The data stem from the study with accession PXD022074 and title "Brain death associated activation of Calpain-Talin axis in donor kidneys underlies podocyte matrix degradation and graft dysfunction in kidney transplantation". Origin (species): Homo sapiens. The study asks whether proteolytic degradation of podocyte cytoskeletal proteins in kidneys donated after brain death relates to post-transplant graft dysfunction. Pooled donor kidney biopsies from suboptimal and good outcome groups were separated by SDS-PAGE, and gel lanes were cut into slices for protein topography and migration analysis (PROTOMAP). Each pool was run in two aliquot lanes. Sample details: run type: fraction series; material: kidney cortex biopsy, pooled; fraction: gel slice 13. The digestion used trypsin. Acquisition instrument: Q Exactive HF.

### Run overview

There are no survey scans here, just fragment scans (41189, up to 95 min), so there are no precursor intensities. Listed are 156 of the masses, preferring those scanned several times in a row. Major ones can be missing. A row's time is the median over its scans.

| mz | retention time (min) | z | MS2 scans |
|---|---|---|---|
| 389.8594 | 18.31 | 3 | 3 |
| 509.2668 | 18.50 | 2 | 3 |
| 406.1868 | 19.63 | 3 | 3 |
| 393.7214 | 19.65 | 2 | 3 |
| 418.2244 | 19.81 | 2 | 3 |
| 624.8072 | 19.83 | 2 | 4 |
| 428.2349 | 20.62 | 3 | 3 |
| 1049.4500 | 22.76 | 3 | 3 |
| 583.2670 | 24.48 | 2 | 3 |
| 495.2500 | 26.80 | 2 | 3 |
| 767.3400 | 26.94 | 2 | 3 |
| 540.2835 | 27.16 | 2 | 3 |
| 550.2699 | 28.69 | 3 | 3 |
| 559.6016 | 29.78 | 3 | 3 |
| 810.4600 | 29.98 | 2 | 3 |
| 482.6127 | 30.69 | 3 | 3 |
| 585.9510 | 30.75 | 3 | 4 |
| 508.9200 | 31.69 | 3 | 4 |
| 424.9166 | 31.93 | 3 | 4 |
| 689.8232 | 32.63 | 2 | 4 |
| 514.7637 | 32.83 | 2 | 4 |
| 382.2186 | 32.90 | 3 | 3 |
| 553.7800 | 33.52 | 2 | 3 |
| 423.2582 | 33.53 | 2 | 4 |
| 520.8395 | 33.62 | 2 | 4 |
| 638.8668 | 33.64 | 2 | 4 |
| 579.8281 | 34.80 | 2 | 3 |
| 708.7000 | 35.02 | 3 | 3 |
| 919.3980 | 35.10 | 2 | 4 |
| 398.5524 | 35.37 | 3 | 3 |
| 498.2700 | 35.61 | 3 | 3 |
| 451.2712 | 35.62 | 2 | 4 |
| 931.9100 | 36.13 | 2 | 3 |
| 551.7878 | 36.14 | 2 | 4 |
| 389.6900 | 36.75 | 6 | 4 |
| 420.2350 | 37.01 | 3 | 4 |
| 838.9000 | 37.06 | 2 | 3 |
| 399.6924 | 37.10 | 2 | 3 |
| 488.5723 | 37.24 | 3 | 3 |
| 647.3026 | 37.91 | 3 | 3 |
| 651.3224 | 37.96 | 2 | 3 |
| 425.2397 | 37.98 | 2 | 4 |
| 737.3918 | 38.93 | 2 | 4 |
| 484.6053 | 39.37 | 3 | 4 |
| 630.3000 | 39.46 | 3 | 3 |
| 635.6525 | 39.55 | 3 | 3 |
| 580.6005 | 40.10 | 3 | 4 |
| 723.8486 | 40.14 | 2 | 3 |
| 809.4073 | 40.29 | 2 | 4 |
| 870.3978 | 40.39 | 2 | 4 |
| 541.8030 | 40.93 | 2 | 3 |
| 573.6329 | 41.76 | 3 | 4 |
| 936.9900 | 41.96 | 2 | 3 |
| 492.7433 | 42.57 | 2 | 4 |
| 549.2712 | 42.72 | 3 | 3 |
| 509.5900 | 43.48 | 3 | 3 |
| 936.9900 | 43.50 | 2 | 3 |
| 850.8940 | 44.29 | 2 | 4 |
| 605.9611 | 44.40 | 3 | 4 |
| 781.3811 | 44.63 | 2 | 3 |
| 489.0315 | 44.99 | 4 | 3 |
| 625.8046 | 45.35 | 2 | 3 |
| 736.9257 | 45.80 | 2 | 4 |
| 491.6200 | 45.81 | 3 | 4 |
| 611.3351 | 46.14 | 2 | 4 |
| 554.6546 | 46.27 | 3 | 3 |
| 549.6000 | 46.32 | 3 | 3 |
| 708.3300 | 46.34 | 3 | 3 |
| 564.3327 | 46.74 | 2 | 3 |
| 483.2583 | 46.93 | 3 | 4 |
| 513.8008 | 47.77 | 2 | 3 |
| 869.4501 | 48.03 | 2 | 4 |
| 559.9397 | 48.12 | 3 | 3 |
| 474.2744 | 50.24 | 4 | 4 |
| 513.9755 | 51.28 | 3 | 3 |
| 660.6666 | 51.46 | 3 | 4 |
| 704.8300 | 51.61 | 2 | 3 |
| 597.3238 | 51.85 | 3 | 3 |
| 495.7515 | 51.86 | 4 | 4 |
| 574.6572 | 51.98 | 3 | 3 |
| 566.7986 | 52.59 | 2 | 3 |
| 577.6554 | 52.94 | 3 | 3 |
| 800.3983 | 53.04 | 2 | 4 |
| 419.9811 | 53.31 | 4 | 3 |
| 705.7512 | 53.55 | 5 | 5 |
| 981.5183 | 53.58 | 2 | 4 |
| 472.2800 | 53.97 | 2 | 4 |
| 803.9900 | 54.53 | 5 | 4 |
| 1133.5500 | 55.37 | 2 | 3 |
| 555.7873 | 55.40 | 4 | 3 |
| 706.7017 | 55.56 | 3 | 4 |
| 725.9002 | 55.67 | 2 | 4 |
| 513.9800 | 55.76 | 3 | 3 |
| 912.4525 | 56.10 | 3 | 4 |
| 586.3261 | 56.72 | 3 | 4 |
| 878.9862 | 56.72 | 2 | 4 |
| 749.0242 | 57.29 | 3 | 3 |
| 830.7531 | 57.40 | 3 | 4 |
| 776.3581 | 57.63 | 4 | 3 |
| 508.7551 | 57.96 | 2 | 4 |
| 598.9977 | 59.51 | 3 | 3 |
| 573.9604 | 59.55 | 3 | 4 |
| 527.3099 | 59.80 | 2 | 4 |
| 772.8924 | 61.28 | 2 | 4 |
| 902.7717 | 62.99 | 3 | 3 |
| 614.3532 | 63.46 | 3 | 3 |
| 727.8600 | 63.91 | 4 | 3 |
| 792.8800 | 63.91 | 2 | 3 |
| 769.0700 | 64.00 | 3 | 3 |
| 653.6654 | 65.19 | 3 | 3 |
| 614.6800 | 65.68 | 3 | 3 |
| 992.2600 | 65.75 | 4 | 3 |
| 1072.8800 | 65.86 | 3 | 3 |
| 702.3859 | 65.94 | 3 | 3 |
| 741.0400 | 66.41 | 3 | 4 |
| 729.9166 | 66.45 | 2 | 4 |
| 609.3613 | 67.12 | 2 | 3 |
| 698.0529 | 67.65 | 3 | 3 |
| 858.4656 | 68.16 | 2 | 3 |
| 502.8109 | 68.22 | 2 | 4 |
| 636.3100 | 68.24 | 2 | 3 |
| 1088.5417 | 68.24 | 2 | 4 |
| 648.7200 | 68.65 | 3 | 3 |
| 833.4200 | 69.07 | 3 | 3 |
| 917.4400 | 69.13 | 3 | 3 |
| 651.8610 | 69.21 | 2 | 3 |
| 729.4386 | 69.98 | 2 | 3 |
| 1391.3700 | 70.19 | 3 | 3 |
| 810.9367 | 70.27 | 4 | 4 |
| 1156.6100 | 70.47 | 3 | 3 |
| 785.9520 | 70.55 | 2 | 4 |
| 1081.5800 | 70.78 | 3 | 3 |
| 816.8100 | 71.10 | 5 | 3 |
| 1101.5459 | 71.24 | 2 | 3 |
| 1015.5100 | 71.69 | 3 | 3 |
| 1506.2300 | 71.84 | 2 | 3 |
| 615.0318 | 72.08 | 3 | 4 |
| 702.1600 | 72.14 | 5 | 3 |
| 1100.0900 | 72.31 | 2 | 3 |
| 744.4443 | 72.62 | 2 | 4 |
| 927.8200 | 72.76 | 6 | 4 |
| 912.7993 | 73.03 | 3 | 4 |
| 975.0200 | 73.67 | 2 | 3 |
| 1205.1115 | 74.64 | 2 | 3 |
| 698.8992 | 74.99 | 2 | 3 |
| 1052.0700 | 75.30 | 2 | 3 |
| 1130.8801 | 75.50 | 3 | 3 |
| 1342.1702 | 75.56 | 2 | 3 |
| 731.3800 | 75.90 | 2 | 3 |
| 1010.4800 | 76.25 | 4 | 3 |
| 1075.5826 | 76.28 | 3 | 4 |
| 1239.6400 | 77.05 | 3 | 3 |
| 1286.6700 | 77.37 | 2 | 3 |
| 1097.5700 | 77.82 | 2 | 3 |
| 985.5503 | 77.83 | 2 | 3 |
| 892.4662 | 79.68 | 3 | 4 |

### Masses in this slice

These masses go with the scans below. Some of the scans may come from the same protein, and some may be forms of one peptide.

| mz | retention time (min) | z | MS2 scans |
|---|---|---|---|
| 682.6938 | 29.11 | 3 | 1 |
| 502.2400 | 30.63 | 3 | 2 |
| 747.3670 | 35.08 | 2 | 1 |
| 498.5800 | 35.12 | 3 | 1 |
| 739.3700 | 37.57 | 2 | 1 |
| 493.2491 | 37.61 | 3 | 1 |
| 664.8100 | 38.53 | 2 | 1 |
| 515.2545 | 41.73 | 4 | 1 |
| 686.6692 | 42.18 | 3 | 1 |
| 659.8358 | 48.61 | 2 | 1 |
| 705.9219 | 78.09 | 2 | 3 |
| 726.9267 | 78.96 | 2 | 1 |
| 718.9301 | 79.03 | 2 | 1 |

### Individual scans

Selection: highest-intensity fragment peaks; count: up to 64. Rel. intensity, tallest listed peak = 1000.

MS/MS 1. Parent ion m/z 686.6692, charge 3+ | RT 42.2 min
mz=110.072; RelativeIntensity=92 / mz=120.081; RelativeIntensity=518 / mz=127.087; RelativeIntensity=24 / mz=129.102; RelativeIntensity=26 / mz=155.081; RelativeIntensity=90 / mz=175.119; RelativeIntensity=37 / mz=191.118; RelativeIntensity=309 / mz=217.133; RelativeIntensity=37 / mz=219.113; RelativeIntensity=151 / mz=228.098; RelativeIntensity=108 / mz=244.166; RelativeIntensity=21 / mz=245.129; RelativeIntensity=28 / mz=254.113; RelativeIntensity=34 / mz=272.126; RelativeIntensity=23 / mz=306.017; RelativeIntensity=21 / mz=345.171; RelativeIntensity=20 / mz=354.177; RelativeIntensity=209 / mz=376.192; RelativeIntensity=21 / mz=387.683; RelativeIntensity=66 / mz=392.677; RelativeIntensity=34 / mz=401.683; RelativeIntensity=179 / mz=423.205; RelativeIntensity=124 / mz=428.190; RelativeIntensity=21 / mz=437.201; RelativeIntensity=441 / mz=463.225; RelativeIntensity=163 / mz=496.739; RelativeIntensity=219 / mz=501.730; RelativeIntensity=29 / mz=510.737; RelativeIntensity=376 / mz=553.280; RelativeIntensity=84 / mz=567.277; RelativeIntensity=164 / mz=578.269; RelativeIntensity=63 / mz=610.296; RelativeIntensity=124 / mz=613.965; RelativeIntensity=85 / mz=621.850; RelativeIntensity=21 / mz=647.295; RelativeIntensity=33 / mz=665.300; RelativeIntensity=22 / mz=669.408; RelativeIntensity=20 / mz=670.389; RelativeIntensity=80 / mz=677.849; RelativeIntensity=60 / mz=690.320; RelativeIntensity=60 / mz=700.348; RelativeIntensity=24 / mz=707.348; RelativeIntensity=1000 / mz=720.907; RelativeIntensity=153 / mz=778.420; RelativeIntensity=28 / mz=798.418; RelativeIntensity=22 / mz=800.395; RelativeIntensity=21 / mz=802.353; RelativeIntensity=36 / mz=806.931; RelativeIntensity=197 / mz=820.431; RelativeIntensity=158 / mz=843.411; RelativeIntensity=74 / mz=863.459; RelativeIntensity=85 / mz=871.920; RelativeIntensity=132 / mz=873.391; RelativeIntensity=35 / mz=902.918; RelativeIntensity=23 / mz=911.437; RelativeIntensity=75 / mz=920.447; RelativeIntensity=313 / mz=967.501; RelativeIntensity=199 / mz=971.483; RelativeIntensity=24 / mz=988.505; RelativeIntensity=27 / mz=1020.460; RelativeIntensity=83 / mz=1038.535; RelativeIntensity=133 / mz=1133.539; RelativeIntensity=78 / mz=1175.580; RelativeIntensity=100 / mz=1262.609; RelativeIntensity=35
Marked peaks:
- 175.119: y1+ +R
- 376.192: y4+ +GGS
- 463.225: y5+ +S
- 610.296: y6+ +F
- 707.348: y7+ +P
- 354.177: y7++
- 820.431: y8+ +L
- 967.501: y9+ +F
- 1038.535: y10+ +A
- 700.348: y13++ +HSH
- 843.411: y16++ +SAQ
- 871.920: y17++ +G
- 920.447: y18++ +P
- 613.965: y18+++
- 219.113: b2+ +FA
- 1020.460: b10+
- 510.737: b10++
- 690.320: y7-NH3+
- 345.171: y7-H2O++
- 911.437: y18-H2O++
- 501.730: b10-H2O++
- 191.118: a2+
- 127.087: int. PG-CO
- 155.081: int. PG
- 217.133: int. PF-CO
- 245.129: int. PF
- 578.269: int. PGSAQH
- 110.072: imm(H)
- 120.081: imm(F)
Call: FAPGSAQHSHAFLPFSGGSR
Est. probability: 99%
Lower-ranked matches: none
Source protein: Cytochrome P450 4A11 (CYP4A11, Q02928) (or a close relative)

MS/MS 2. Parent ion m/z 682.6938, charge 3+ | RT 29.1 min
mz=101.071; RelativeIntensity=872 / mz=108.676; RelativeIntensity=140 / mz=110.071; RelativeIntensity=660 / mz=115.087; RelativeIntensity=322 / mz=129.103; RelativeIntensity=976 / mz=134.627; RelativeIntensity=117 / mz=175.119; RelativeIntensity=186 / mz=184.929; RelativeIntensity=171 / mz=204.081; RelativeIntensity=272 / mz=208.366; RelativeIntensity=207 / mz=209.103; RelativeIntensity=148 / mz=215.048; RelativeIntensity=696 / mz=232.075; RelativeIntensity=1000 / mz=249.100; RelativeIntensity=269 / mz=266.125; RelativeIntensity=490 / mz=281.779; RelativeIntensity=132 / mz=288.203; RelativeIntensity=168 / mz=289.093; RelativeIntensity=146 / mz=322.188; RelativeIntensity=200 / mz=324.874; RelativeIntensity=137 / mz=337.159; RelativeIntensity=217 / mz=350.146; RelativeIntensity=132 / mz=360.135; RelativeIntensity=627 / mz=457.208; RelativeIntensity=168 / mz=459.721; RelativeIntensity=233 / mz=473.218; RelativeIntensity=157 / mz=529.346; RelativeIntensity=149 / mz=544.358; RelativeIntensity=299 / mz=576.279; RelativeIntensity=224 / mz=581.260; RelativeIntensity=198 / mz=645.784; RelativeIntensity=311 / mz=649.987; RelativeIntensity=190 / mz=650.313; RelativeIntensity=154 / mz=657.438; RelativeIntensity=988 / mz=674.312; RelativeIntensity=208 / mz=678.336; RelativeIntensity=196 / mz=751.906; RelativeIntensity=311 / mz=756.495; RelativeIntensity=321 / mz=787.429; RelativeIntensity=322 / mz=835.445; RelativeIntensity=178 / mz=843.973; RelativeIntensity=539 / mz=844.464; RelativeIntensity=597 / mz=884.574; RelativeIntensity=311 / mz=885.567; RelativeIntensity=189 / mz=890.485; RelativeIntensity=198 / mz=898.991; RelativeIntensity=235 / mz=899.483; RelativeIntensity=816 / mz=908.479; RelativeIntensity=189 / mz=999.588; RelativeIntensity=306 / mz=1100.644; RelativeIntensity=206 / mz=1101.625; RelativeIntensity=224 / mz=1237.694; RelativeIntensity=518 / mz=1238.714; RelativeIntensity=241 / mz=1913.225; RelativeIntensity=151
Marked peaks:
- 544.358: y4+
- 657.438: y5+ +I
- 756.495: y6+ +V
- 884.574: y7+ +Q
- 999.588: y8+ +D
- 1100.644: y9+ +T
- 1237.694: y10+ +H
- 751.906: y12++ +HQ
- 787.429: y13++ +A
- 843.973: y14++ +L
- 232.075: b2+ +AC[Carbamidomethyl]
- 360.135: b3+ +Q
- 473.218: b4+ +L
- 645.784: b11++
- 129.103: y1-H2O+
- 835.445: y14-NH3++
- 898.991: y15-H2O++
- 899.483: y15-NH3++
- 204.081: a2+
- 209.103: int. AH
- 266.125: int. HQ
- 289.093: int. C[Carbamidomethyl]Q
- 322.188: int. LAH
- 337.159: int. AHQ
- 101.071: imm(Q)
- 110.071: imm(H)
Call: AC[Carbamidomethyl]QLAHQHTDQVIQLRK
Est. probability: 99%
Lower-ranked matches: none
Source protein: Cytochrome P450 4A11 (CYP4A11, Q02928) (or a close relative)

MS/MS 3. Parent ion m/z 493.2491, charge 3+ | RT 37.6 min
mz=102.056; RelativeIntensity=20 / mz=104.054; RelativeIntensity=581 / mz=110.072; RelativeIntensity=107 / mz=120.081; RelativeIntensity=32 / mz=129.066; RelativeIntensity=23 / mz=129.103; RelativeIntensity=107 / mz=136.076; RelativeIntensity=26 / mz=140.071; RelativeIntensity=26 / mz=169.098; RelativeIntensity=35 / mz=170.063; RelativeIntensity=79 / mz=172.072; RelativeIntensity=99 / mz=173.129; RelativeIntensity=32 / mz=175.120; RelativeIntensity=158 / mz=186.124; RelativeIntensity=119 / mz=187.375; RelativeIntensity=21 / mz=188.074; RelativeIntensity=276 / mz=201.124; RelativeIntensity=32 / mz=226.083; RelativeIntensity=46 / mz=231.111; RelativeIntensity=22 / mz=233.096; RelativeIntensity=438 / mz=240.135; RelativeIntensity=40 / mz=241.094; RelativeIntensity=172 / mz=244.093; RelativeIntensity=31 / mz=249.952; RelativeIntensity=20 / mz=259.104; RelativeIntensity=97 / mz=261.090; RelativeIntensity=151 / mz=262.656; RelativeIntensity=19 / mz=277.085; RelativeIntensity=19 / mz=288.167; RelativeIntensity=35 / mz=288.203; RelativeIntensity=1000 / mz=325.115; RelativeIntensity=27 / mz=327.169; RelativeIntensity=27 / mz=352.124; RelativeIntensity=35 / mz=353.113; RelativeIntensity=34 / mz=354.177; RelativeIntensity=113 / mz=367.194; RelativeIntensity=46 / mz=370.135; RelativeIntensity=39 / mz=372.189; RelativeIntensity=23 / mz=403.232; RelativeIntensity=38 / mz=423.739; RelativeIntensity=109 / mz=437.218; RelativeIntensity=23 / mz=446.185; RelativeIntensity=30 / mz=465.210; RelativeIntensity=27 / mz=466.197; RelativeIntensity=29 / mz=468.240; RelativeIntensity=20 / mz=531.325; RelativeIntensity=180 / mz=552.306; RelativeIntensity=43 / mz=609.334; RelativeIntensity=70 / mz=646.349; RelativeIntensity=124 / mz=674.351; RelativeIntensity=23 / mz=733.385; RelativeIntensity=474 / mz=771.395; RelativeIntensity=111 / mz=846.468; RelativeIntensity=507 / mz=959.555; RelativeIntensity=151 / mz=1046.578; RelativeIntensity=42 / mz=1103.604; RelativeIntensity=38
Marked peaks:
- 175.120: y1+ +R
- 288.203: y2+ +L
- 403.232: y3+ +D
- 531.325: y4+ +K
- 646.349: y5+ +D
- 733.385: y6+ +S
- 367.194: y6++
- 846.468: y7+ +L
- 423.739: y7++
- 959.555: y8+ +I
- 1046.578: y9+ +S
- 1103.604: y10+ +G
- 552.306: y10++
- 609.334: y11++ +N
- 261.090: b2+ +ME
- 233.096: a2+
- 172.072: int. NG
- 173.129: int. SI-CO
- 201.124: int. SI
- 226.083: int. EN-H2O
- 241.094: int. NGS-H2O
- 244.093: int. EN
- 259.104: int. NGS
- 372.189: int. NGSI
- 102.056: imm(E)
- 104.054: imm(M)
Call: MENGSILSDKDLR
Est. probability: 99%
Lower-ranked matches: none
Source protein: Cytochrome P450 4A11 (CYP4A11, Q02928) (or a close relative)

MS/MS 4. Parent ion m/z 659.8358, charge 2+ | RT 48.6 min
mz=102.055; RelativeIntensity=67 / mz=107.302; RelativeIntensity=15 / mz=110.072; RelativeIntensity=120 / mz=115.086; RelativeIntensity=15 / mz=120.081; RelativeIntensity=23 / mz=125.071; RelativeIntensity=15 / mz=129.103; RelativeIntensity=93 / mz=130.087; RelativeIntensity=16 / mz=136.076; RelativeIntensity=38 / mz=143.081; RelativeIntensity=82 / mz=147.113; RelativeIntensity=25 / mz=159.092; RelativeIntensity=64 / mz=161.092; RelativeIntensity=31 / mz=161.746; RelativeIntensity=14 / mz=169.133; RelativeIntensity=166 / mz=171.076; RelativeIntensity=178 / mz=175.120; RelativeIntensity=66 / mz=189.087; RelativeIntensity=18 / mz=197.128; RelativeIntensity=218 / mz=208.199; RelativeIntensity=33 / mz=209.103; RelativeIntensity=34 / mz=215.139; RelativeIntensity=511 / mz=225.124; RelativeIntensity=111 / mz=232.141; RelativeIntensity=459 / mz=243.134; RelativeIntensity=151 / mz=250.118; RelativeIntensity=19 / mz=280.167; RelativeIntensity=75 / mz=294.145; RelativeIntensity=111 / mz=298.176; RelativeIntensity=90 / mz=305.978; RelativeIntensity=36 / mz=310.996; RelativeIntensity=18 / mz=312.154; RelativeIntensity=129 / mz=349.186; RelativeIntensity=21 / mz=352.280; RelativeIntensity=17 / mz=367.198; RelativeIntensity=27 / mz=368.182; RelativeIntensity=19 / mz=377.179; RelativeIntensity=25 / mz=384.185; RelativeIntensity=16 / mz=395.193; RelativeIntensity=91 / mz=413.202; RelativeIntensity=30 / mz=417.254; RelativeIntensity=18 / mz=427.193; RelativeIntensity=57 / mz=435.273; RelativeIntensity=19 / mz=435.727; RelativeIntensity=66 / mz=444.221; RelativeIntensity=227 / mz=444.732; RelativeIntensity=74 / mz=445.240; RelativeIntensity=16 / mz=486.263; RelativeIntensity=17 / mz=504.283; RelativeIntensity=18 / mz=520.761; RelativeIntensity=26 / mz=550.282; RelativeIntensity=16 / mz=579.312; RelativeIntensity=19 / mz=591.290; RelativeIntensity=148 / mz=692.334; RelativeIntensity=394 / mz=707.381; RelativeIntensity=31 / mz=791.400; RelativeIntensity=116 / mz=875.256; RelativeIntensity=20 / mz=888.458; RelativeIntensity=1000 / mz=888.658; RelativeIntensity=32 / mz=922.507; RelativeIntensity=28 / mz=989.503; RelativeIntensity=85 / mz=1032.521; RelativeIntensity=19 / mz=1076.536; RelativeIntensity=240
Marked peaks:
- 175.120: y1+ +R
- 232.141: y2+ +G
- 444.221: y4+ +PD
- 591.290: y5+ +F
- 692.334: y6+ +T
- 791.400: y7+ +V
- 888.458: y8+ +P
- 444.732: y8++
- 989.503: y9+ +T
- 1076.536: y10+ +S
- 243.134: b2+ +EL
- 427.193: y4-NH3+
- 435.727: y8-H2O++
- 225.124: b2-H2O+
- 312.154: b3-H2O+
- 413.202: b4-H2O+
- 102.055: a1+
- 215.139: a2+
- 161.092: int. ST-CO
- 169.133: int. PV-CO
- 171.076: int. ST-H2O
- 189.087: int. ST
- 197.128: int. PV
- 280.167: int. TPV-H2O
- 298.176: int. TPV
- 120.081: imm(F)
Call: ELSTPVTFPDGR
Est. probability: 99%
Lower-ranked matches: none
Source protein: Cytochrome P450 4A11 (CYP4A11, Q02928) (or a close relative)

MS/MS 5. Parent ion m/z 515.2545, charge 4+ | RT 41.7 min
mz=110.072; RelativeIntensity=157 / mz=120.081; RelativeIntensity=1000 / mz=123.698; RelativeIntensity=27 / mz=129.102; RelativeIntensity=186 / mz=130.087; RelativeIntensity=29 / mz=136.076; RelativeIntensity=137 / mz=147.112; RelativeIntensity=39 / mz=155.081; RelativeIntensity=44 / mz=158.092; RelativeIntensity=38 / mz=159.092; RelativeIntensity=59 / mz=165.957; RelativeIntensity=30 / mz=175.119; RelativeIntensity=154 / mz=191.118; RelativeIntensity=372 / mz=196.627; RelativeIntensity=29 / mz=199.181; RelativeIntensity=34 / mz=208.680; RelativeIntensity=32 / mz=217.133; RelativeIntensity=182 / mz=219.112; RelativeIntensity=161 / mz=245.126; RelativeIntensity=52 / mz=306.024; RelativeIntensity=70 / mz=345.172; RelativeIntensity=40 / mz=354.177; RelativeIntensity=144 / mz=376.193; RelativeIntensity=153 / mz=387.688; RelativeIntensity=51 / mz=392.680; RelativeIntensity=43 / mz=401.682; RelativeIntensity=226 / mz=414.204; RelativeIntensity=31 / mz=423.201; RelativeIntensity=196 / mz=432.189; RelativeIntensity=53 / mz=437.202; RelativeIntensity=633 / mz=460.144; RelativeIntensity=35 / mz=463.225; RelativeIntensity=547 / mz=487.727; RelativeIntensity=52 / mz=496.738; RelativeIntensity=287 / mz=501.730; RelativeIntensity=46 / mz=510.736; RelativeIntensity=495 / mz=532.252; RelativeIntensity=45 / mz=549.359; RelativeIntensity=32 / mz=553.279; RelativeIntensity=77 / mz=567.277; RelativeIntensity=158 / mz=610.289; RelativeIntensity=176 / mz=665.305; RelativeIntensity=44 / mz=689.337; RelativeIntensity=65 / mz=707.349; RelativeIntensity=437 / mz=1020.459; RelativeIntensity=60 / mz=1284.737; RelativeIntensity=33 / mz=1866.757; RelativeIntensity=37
The same neutral mass as scan 1, at another charge and at about the same time. The peaks in common include that scan's b10+, b10++, y1+, y4+, y5+, y6+, y7+ and y7++.
Marked peaks:
- 175.119: y1+ +R
- 376.193: y4+ +GGS
- 463.225: y5+ +S
- 610.289: y6+ +F
- 707.349: y7+ +P
- 354.177: y7++
- 219.112: b2+ +FA
- 1020.459: b10+
- 510.736: b10++
- 158.092: y1-NH3+
- 245.126: y2-NH3+
- 689.337: y7-H2O+
- 345.172: y7-H2O++
- 501.730: b10-H2O++
- 191.118: a2+
- 155.081: int. PG
- 110.072: imm(H)
- 120.081: imm(F)
Call: FAPGSAQHSHAFLPFSGGSR
Est. probability: 90%
Lower-ranked matches: none
Source protein: Cytochrome P450 4A11 (CYP4A11, Q02928) (or a close relative)

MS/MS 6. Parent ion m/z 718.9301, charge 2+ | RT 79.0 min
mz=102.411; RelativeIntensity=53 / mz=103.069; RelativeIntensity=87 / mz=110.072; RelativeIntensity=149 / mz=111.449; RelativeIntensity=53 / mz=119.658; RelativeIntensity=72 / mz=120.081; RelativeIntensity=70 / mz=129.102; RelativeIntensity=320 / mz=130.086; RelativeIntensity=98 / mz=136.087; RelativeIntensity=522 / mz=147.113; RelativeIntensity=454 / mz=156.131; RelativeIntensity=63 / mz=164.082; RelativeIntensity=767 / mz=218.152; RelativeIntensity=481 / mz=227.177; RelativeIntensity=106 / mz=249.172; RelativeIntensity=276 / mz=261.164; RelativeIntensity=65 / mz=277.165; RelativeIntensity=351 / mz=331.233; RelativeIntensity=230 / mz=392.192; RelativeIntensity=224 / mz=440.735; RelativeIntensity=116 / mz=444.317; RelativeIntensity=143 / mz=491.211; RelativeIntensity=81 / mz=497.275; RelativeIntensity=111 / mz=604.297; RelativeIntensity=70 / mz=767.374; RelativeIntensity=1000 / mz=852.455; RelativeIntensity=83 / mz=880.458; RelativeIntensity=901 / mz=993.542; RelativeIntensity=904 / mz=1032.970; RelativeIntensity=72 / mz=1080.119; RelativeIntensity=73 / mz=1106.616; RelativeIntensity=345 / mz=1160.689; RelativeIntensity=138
Marked peaks:
- 147.113: y1+ +K
- 218.152: y2+ +A
- 331.233: y3+ +L
- 444.317: y4+ +L
- 1160.689: y10+
- 164.082: b1+ +[Delta:H(2)C(2)]-H
- 277.165: b2+ +L
- 392.192: b3+ +D
- 767.374: b6+ +FLD
- 880.458: b7+ +I
- 440.735: b7++
- 993.542: b8+ +L
- 497.275: b8++
- 1106.616: b9+ +L
- 129.102: y1-H2O+
- 130.086: y1-NH3+
- 136.087: a1+
- 249.172: a2+
- 227.177: int. IL
- 491.211: int. DFLD
- 110.072: imm(H)
- 120.081: imm(F)
Call: [Delta:H(2)C(2)]-HLDFLDILLLAK
Est. probability: 80%
Lower-ranked matches: something else (prob. 20%)
Source protein: Cytochrome P450 4A11 (CYP4A11, Q02928) (or a close relative), if the peptide is right

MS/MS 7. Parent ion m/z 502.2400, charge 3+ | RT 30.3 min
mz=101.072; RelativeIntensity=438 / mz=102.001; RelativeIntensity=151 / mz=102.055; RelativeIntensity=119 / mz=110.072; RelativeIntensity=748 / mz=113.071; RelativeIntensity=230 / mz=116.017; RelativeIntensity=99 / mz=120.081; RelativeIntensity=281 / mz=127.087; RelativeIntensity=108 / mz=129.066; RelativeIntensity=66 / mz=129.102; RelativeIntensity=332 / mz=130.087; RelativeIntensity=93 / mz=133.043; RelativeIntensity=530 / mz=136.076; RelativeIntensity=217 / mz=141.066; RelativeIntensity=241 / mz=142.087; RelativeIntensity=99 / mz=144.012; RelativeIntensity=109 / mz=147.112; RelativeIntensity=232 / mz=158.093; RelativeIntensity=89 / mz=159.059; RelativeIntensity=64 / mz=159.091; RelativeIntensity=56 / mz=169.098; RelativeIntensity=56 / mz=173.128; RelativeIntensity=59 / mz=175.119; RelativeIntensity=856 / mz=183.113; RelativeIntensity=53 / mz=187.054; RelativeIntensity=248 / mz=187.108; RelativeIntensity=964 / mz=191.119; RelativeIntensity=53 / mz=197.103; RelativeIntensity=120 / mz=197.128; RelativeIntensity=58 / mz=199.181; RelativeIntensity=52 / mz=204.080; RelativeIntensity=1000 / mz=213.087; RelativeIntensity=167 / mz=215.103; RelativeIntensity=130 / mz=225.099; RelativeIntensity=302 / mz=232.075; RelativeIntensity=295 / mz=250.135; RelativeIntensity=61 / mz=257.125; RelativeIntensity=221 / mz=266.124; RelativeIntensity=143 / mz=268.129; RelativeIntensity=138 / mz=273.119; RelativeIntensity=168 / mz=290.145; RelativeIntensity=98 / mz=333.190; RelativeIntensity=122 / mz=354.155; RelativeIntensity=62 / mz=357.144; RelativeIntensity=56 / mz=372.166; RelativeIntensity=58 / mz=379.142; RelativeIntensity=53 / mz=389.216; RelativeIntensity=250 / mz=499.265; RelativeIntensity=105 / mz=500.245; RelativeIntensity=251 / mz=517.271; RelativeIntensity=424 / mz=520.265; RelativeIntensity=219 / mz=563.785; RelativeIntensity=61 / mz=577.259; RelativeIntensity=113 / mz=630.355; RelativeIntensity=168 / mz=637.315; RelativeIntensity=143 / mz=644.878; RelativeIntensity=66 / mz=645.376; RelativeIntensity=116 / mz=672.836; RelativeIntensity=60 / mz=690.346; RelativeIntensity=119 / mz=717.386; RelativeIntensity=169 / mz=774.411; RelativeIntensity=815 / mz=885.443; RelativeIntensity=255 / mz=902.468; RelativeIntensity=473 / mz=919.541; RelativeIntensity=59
Marked peaks:
- 175.119: y1+ +R
- 290.145: y2+ +D
- 389.216: y3+ +V
- 517.271: y4+ +Q
- 630.355: y5+ +I
- 717.386: y6+ +S
- 774.411: y7+ +G
- 902.468: y8+ +Q
- 520.265: y9++ +H
- 563.785: y10++ +S
- 637.315: y11++ +F
- 672.836: y12++ +A
- 232.075: b2+ +C[Carbamidomethyl]A
- 379.142: b3+ +F
- 158.093: y1-NH3+
- 273.119: y2-NH3+
- 499.265: y4-H2O+
- 500.245: y4-NH3+
- 250.135: y4-H2O++
- 885.443: y8-NH3+
- 357.144: b6-H2O++
- 133.043: a1+
- 204.080: a2+
- 187.108: int. VD-CO
- 197.103: int. SH-CO
- 215.103: int. VD
- 225.099: int. SH
- 266.124: int. HQ
- 354.155: int. FSH-H2O
- 372.166: int. FSH
- 101.072: imm(Q)
- 110.072: imm(H)
- 120.081: imm(F)
Call: C[Carbamidomethyl]AFSHQGSIQVDR
Est. probability: 90%
Lower-ranked matches: none
Source protein: Cytochrome P450 4A11 (CYP4A11, Q02928)

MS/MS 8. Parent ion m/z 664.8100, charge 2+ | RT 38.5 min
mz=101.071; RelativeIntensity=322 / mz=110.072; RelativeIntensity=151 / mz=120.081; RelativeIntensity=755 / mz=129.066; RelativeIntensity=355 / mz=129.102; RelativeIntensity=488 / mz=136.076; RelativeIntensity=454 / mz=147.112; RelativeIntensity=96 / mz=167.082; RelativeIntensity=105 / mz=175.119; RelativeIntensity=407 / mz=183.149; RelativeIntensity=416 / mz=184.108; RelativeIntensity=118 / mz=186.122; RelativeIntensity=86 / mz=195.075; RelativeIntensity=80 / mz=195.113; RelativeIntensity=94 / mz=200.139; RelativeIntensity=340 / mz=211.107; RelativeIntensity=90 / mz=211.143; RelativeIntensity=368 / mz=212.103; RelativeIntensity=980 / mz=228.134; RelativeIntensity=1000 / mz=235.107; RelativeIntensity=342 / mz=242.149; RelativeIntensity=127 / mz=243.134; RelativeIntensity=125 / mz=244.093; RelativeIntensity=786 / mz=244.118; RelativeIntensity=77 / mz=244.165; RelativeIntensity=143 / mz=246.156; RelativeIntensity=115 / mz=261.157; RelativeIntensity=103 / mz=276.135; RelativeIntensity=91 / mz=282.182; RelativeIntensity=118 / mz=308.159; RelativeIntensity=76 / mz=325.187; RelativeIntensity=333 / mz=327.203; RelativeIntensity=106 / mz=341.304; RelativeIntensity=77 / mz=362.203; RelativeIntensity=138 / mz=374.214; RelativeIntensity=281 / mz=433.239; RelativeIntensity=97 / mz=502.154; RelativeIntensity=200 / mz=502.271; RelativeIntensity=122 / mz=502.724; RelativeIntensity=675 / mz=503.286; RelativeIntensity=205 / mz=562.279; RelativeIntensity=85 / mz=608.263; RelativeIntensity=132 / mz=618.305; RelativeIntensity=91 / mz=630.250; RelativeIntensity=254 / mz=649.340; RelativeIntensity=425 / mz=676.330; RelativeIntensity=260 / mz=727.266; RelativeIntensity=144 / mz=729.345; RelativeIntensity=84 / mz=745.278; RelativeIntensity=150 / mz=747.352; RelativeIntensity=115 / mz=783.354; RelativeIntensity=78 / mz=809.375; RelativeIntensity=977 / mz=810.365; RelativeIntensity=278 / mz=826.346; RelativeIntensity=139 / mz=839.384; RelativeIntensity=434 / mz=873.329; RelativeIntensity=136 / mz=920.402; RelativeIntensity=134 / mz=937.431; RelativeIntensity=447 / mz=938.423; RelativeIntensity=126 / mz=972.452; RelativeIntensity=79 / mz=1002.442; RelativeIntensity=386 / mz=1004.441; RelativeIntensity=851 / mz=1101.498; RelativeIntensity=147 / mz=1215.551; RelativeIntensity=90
Marked peaks:
- 503.286: y4+
- 618.305: y5+ +D
- 747.352: y6+ +E
- 1004.441: y8+ +PC[Carbamidomethyl]
- 502.724: y8++
- 1215.551: y10+ +PN
- 608.263: y10++
- 211.143: b2+ +LP
- 325.187: b3+ +N
- 826.346: b7+
- 242.149: y2-H2O+
- 243.134: y2-NH3+
- 729.345: y6-H2O+
- 308.159: b3-NH3+
- 183.149: a2+
- 101.071: imm(Q)
Call: LPNPC[Carbamidomethyl]EDKDQL
Est. probability: 99%
Lower-ranked matches: none
Source protein: Cytochrome P450 4A11 (CYP4A11, Q02928) (or a close relative)

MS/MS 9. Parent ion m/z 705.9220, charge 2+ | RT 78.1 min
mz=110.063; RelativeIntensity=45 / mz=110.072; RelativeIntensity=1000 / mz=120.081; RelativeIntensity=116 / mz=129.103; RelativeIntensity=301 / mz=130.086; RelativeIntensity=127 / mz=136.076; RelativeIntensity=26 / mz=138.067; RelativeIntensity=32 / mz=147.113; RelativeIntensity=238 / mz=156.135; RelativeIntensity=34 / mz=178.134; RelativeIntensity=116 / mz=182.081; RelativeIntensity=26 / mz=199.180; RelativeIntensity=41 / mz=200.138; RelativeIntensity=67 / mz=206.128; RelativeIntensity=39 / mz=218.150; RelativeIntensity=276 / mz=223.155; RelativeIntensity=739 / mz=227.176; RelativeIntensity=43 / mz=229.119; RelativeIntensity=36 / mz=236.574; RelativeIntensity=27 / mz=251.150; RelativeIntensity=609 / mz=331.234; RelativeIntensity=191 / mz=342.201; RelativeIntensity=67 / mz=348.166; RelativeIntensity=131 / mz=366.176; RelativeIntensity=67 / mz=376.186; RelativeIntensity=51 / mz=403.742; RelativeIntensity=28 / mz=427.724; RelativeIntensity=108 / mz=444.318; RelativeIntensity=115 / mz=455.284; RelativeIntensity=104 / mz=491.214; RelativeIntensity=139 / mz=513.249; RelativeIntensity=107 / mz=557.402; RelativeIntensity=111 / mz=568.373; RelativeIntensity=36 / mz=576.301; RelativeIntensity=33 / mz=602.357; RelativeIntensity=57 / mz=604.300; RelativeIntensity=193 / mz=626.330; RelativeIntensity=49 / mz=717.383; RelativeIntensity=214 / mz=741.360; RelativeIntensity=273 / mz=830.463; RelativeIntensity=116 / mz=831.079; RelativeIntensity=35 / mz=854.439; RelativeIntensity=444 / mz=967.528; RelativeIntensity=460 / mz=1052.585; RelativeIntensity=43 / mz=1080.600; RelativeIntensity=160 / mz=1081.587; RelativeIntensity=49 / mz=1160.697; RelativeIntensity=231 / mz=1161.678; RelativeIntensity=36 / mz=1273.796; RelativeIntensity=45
Marked peaks:
- 147.113: y1+ +K
- 218.150: y2+ +A
- 331.234: y3+ +L
- 444.318: y4+ +L
- 557.402: y5+ +L
- 1160.697: y10+
- 251.150: b2+ +HL
- 366.176: b3+ +D
- 513.249: b4+ +F
- 626.330: b5+ +L
- 741.360: b6+ +D
- 854.439: b7+ +I
- 427.724: b7++
- 967.528: b8+ +L
- 1080.600: b9+ +L
- 129.103: y1-H2O+
- 130.086: y1-NH3+
- 200.138: y2-H2O+
- 348.166: b3-H2O+
- 223.155: a2+
- 199.180: int. IL-CO
- 227.176: int. IL
- 229.119: int. LD
- 342.201: int. LDI
- 376.186: int. LDF
- 455.284: int. LDIL
- 491.214: int. DFLD
- 110.072: imm(H)
- 120.081: imm(F)
Call: HLDFLDILLLAK
Est. probability: 99%
Lower-ranked matches: none
Source protein: Cytochrome P450 4A11 (CYP4A11, Q02928) (or a close relative)

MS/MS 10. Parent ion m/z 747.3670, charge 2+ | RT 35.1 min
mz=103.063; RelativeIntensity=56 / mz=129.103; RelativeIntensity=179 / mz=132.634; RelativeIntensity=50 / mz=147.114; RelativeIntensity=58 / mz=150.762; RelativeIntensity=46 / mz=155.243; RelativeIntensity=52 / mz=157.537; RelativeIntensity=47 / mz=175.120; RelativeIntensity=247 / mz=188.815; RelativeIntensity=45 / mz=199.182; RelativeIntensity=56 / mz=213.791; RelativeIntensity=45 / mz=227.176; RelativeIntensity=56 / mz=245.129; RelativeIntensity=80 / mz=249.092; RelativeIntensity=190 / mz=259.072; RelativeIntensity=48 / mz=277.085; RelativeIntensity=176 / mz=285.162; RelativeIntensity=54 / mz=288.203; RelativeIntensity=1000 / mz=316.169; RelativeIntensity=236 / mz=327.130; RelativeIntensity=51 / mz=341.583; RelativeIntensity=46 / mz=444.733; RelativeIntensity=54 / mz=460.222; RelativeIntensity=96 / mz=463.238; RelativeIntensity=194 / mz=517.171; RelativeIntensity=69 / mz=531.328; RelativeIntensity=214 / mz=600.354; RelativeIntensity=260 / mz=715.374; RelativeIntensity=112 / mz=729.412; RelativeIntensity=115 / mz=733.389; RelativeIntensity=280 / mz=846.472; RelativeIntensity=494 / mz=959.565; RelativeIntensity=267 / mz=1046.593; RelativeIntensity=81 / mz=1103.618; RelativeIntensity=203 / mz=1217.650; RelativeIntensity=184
Compared with scan 3, the neutral mass is about 15.99 Da heavier. Shared peaks include scan 3's y1+, y2+, y4+, y6+, y7+, y8+, y9+ and y10+. Shifted by that mass: scan 3's b2+ to 277.085.
Marked peaks:
- 175.120: y1+ +R
- 288.203: y2+ +L
- 531.328: y4+ +KD
- 733.389: y6+ +SD
- 846.472: y7+ +L
- 959.565: y8+ +I
- 1046.593: y9+ +S
- 1103.618: y10+ +G
- 1217.650: y11+ +N
- 277.085: b2+ +M[Oxidation]E
- 715.374: y6-H2O+
- 259.072: b2-H2O+
- 327.130: b3-CH4SO+
- 517.171: b5-H2O+
- 249.092: a2+
- 199.182: int. IL-CO
- 227.176: int. IL
Call: M[Oxidation]ENGSILSDKDLR
Est. probability: 99%
Lower-ranked matches: none
Source protein: Cytochrome P450 4A11 (CYP4A11, Q02928) (or a close relative)

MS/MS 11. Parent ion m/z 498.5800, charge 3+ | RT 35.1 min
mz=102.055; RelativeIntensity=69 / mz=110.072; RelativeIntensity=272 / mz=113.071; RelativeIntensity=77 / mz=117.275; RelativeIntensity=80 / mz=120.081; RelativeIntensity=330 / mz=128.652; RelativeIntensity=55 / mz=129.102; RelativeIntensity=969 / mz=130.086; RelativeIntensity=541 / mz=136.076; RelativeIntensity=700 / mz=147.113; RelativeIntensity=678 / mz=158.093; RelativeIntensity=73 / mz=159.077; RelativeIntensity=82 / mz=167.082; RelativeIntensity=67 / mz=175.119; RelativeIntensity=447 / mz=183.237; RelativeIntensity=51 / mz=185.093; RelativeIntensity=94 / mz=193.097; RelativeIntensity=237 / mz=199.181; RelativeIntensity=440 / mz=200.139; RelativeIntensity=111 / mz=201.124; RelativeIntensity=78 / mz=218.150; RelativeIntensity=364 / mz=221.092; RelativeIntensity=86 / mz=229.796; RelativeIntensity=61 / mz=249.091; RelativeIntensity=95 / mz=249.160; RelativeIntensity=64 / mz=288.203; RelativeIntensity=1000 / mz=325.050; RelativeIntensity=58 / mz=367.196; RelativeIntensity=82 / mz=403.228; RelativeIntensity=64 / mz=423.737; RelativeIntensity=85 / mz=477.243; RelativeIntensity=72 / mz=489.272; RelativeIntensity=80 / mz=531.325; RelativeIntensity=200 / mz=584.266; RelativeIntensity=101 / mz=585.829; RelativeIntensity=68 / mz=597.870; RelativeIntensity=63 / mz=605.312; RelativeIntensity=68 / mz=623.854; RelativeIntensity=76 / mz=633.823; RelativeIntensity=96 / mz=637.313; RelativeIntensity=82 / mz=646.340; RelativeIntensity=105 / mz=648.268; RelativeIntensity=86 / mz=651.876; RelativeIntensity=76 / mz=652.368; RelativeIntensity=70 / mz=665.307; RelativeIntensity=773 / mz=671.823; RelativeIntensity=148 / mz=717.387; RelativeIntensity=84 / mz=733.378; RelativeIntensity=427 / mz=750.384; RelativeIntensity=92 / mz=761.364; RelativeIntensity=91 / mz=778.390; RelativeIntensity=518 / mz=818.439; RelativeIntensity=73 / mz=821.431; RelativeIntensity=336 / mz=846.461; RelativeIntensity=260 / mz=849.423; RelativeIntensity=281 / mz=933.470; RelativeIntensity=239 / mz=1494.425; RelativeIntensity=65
The same neutral mass as scan 10, in a different charge state and at about the same time. Recurring here: scan 10's y1+, y2+, y4+, y6+ and y7+.
Marked peaks:
- 175.119: y1+ +R
- 288.203: y2+ +L
- 403.228: y3+ +D
- 531.325: y4+ +K
- 646.340: y5+ +D
- 733.378: y6+ +S
- 367.196: y6++
- 846.461: y7+ +L
- 423.737: y7++
- 648.268: b6+
- 761.364: b7+ +L
- 158.093: y1-NH3+
- 584.266: b6-CH4SO+
- 249.091: a2+
- 102.055: imm(E)
Call: M[Oxidation]ENGSILSDKDLR
Est. probability: 99%
Lower-ranked matches: none
Source protein: Cytochrome P450 4A11 (CYP4A11, Q02928) (or a close relative)

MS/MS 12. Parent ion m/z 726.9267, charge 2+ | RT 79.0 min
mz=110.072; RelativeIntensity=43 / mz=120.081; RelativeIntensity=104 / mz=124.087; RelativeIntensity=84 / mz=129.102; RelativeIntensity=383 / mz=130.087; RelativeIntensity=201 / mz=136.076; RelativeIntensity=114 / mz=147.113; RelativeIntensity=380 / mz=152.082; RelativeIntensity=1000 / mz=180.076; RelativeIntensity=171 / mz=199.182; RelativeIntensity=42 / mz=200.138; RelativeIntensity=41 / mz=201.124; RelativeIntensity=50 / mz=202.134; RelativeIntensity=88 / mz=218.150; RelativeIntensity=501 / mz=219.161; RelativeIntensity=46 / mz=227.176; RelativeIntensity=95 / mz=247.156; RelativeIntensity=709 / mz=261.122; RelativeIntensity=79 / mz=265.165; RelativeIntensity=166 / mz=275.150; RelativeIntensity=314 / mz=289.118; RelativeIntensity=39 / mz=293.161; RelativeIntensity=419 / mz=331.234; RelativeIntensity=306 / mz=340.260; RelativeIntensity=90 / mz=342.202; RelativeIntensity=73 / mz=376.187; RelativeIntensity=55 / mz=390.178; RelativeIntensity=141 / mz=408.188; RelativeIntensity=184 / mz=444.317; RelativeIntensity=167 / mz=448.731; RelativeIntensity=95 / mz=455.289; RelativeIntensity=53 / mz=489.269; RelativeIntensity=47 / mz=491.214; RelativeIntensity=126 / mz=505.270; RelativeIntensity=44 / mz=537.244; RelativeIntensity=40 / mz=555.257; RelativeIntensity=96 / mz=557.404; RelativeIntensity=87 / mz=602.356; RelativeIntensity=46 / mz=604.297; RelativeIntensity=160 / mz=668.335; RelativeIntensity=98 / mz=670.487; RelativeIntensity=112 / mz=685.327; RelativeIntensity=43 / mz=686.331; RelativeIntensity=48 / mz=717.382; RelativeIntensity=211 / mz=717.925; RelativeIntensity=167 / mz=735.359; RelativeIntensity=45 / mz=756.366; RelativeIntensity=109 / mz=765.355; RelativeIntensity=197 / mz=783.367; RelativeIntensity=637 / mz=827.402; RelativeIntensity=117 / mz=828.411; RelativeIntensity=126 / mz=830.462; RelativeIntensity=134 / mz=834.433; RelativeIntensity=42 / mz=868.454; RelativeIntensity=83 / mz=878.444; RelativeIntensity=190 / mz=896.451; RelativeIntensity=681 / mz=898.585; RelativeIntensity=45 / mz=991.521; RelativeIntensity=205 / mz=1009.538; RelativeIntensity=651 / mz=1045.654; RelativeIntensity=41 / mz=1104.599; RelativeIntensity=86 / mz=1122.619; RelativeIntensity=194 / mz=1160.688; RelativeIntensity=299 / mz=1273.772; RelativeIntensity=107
Against scan 9, the neutral mass is about 42.01 Da heavier. The peaks in common include scan 9's y1+, y2+, y3+, y4+, y5+ and y10+. Shifted by that mass: that scan's b2+ to 293.161, b3+ to 408.188, b4+ to 555.257, b5+ to 668.335, b6+ to 783.367.
Marked peaks:
- 147.113: y1+ +K
- 218.150: y2+ +A
- 331.234: y3+ +L
- 444.317: y4+ +L
- 557.404: y5+ +L
- 670.487: y6+ +I
- 898.585: y8+ +LD
- 1045.654: y9+ +F
- 1160.688: y10+ +D
- 1273.772: y11+ +L
- 180.076: b1+ +[Acetyl]-H
- 293.161: b2+ +L
- 408.188: b3+ +D
- 555.257: b4+ +F
- 668.335: b5+ +L
- 783.367: b6+ +D
- 896.451: b7+ +I
- 448.731: b7++
- 1009.538: b8+ +L
- 505.270: b8++
- 1122.619: b9+ +L
- 129.102: y1-H2O+
- 130.087: y1-NH3+
- 200.138: y2-H2O+
- 201.124: y2-NH3+
- 275.150: b2-H2O+
- 390.178: b3-H2O+
- 537.244: b4-H2O+
- 765.355: b6-H2O+
- 878.444: b7-H2O+
- 991.521: b8-H2O+
- 1104.599: b9-H2O+
- 152.082: a1+
- 265.165: a2+
- 868.454: a7+
- 717.925: parent-H2O++
- 199.182: int. IL-CO
- 227.176: int. IL
- 340.260: int. ILL
- 342.202: int. LDI
- 376.187: int. LDF
- 455.289: int. LDIL
- 489.269: int. LDFL
- 491.214: int. DFLD
- 110.072: imm(H)
- 120.081: imm(F)
Call: [Acetyl]-HLDFLDILLLAK
Est. probability: 85%
Lower-ranked matches: something else (prob. 15%)
Source protein: Cytochrome P450 4A11 (CYP4A11, Q02928) (or a close relative)

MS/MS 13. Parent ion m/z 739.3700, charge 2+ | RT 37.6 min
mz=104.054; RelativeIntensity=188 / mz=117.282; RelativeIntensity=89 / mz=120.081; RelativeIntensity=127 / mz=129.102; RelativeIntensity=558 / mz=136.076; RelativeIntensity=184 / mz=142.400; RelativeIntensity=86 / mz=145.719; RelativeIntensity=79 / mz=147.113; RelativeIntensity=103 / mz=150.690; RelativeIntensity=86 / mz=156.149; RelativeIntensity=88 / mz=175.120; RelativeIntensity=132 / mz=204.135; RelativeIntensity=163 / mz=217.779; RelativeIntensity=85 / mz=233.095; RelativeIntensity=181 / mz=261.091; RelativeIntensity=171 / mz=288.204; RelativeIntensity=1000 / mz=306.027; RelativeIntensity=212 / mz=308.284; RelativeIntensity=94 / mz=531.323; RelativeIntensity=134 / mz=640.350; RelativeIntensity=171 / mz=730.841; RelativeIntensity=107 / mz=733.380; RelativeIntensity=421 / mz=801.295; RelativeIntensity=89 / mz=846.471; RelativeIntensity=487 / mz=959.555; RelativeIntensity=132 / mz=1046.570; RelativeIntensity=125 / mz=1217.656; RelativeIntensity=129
Same neutral mass as scan 3, in a different charge state and at about the same time. Recurring here: scan 3's b2+, y1+, y2+, y4+, y6+, y7+ and y8+.
Marked peaks:
- 175.120: y1+ +R
- 288.204: y2+ +L
- 531.323: y4+ +KD
- 733.380: y6+ +SD
- 846.471: y7+ +L
- 959.555: y8+ +I
- 1217.656: y11+ +NGS
- 261.091: b2+ +ME
- 233.095: a2+
- 104.054: imm(M)
Call: MENGSILSDKDLR
Est. probability: 99%
Lower-ranked matches: none
Source protein: Cytochrome P450 4A11 (CYP4A11, Q02928) (or a close relative)

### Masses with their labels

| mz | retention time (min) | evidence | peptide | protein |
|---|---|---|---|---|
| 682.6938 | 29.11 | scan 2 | AC[Carbamidomethyl]QLAHQHTDQVIQLRK | CYP4A11 (or a close relative) |
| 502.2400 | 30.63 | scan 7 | C[Carbamidomethyl]AFSHQGSIQVDR | CYP4A11 |
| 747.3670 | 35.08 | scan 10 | M[Oxidation]ENGSILSDKDLR | CYP4A11 (or a close relative) |
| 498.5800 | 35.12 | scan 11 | M[Oxidation]ENGSILSDKDLR | CYP4A11 (or a close relative) |
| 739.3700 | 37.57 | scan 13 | MENGSILSDKDLR | CYP4A11 (or a close relative) |
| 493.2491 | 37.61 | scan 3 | MENGSILSDKDLR | CYP4A11 (or a close relative) |
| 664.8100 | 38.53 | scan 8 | LPNPC[Carbamidomethyl]EDKDQL | CYP4A11 (or a close relative) |
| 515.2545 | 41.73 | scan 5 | FAPGSAQHSHAFLPFSGGSR | CYP4A11 (or a close relative) |
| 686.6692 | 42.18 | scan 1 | FAPGSAQHSHAFLPFSGGSR | CYP4A11 (or a close relative) |
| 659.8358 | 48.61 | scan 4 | ELSTPVTFPDGR | CYP4A11 (or a close relative) |
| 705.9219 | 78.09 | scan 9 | HLDFLDILLLAK | CYP4A11 (or a close relative) |
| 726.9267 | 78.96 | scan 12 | [Acetyl]-HLDFLDILLLAK | CYP4A11 (or a close relative) |
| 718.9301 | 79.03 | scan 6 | [Delta:H(2)C(2)]-HLDFLDILLLAK (uncertain) | CYP4A11 (or a close relative), if the peptide is right |

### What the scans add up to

- Scans 1, 2, 3, 4, 5, 7, 8, 9, 10, 11, 12 and 13: 7 peptides of Cytochrome P450 4A11 (CYP4A11, Q02928). These scans cover residues 200-212, 255-271, 288-312, 392-403, 436-455 and 509-519 of its 519 residues. 6 of the peptides could also come from a close relative. Scan 6 may belong here too.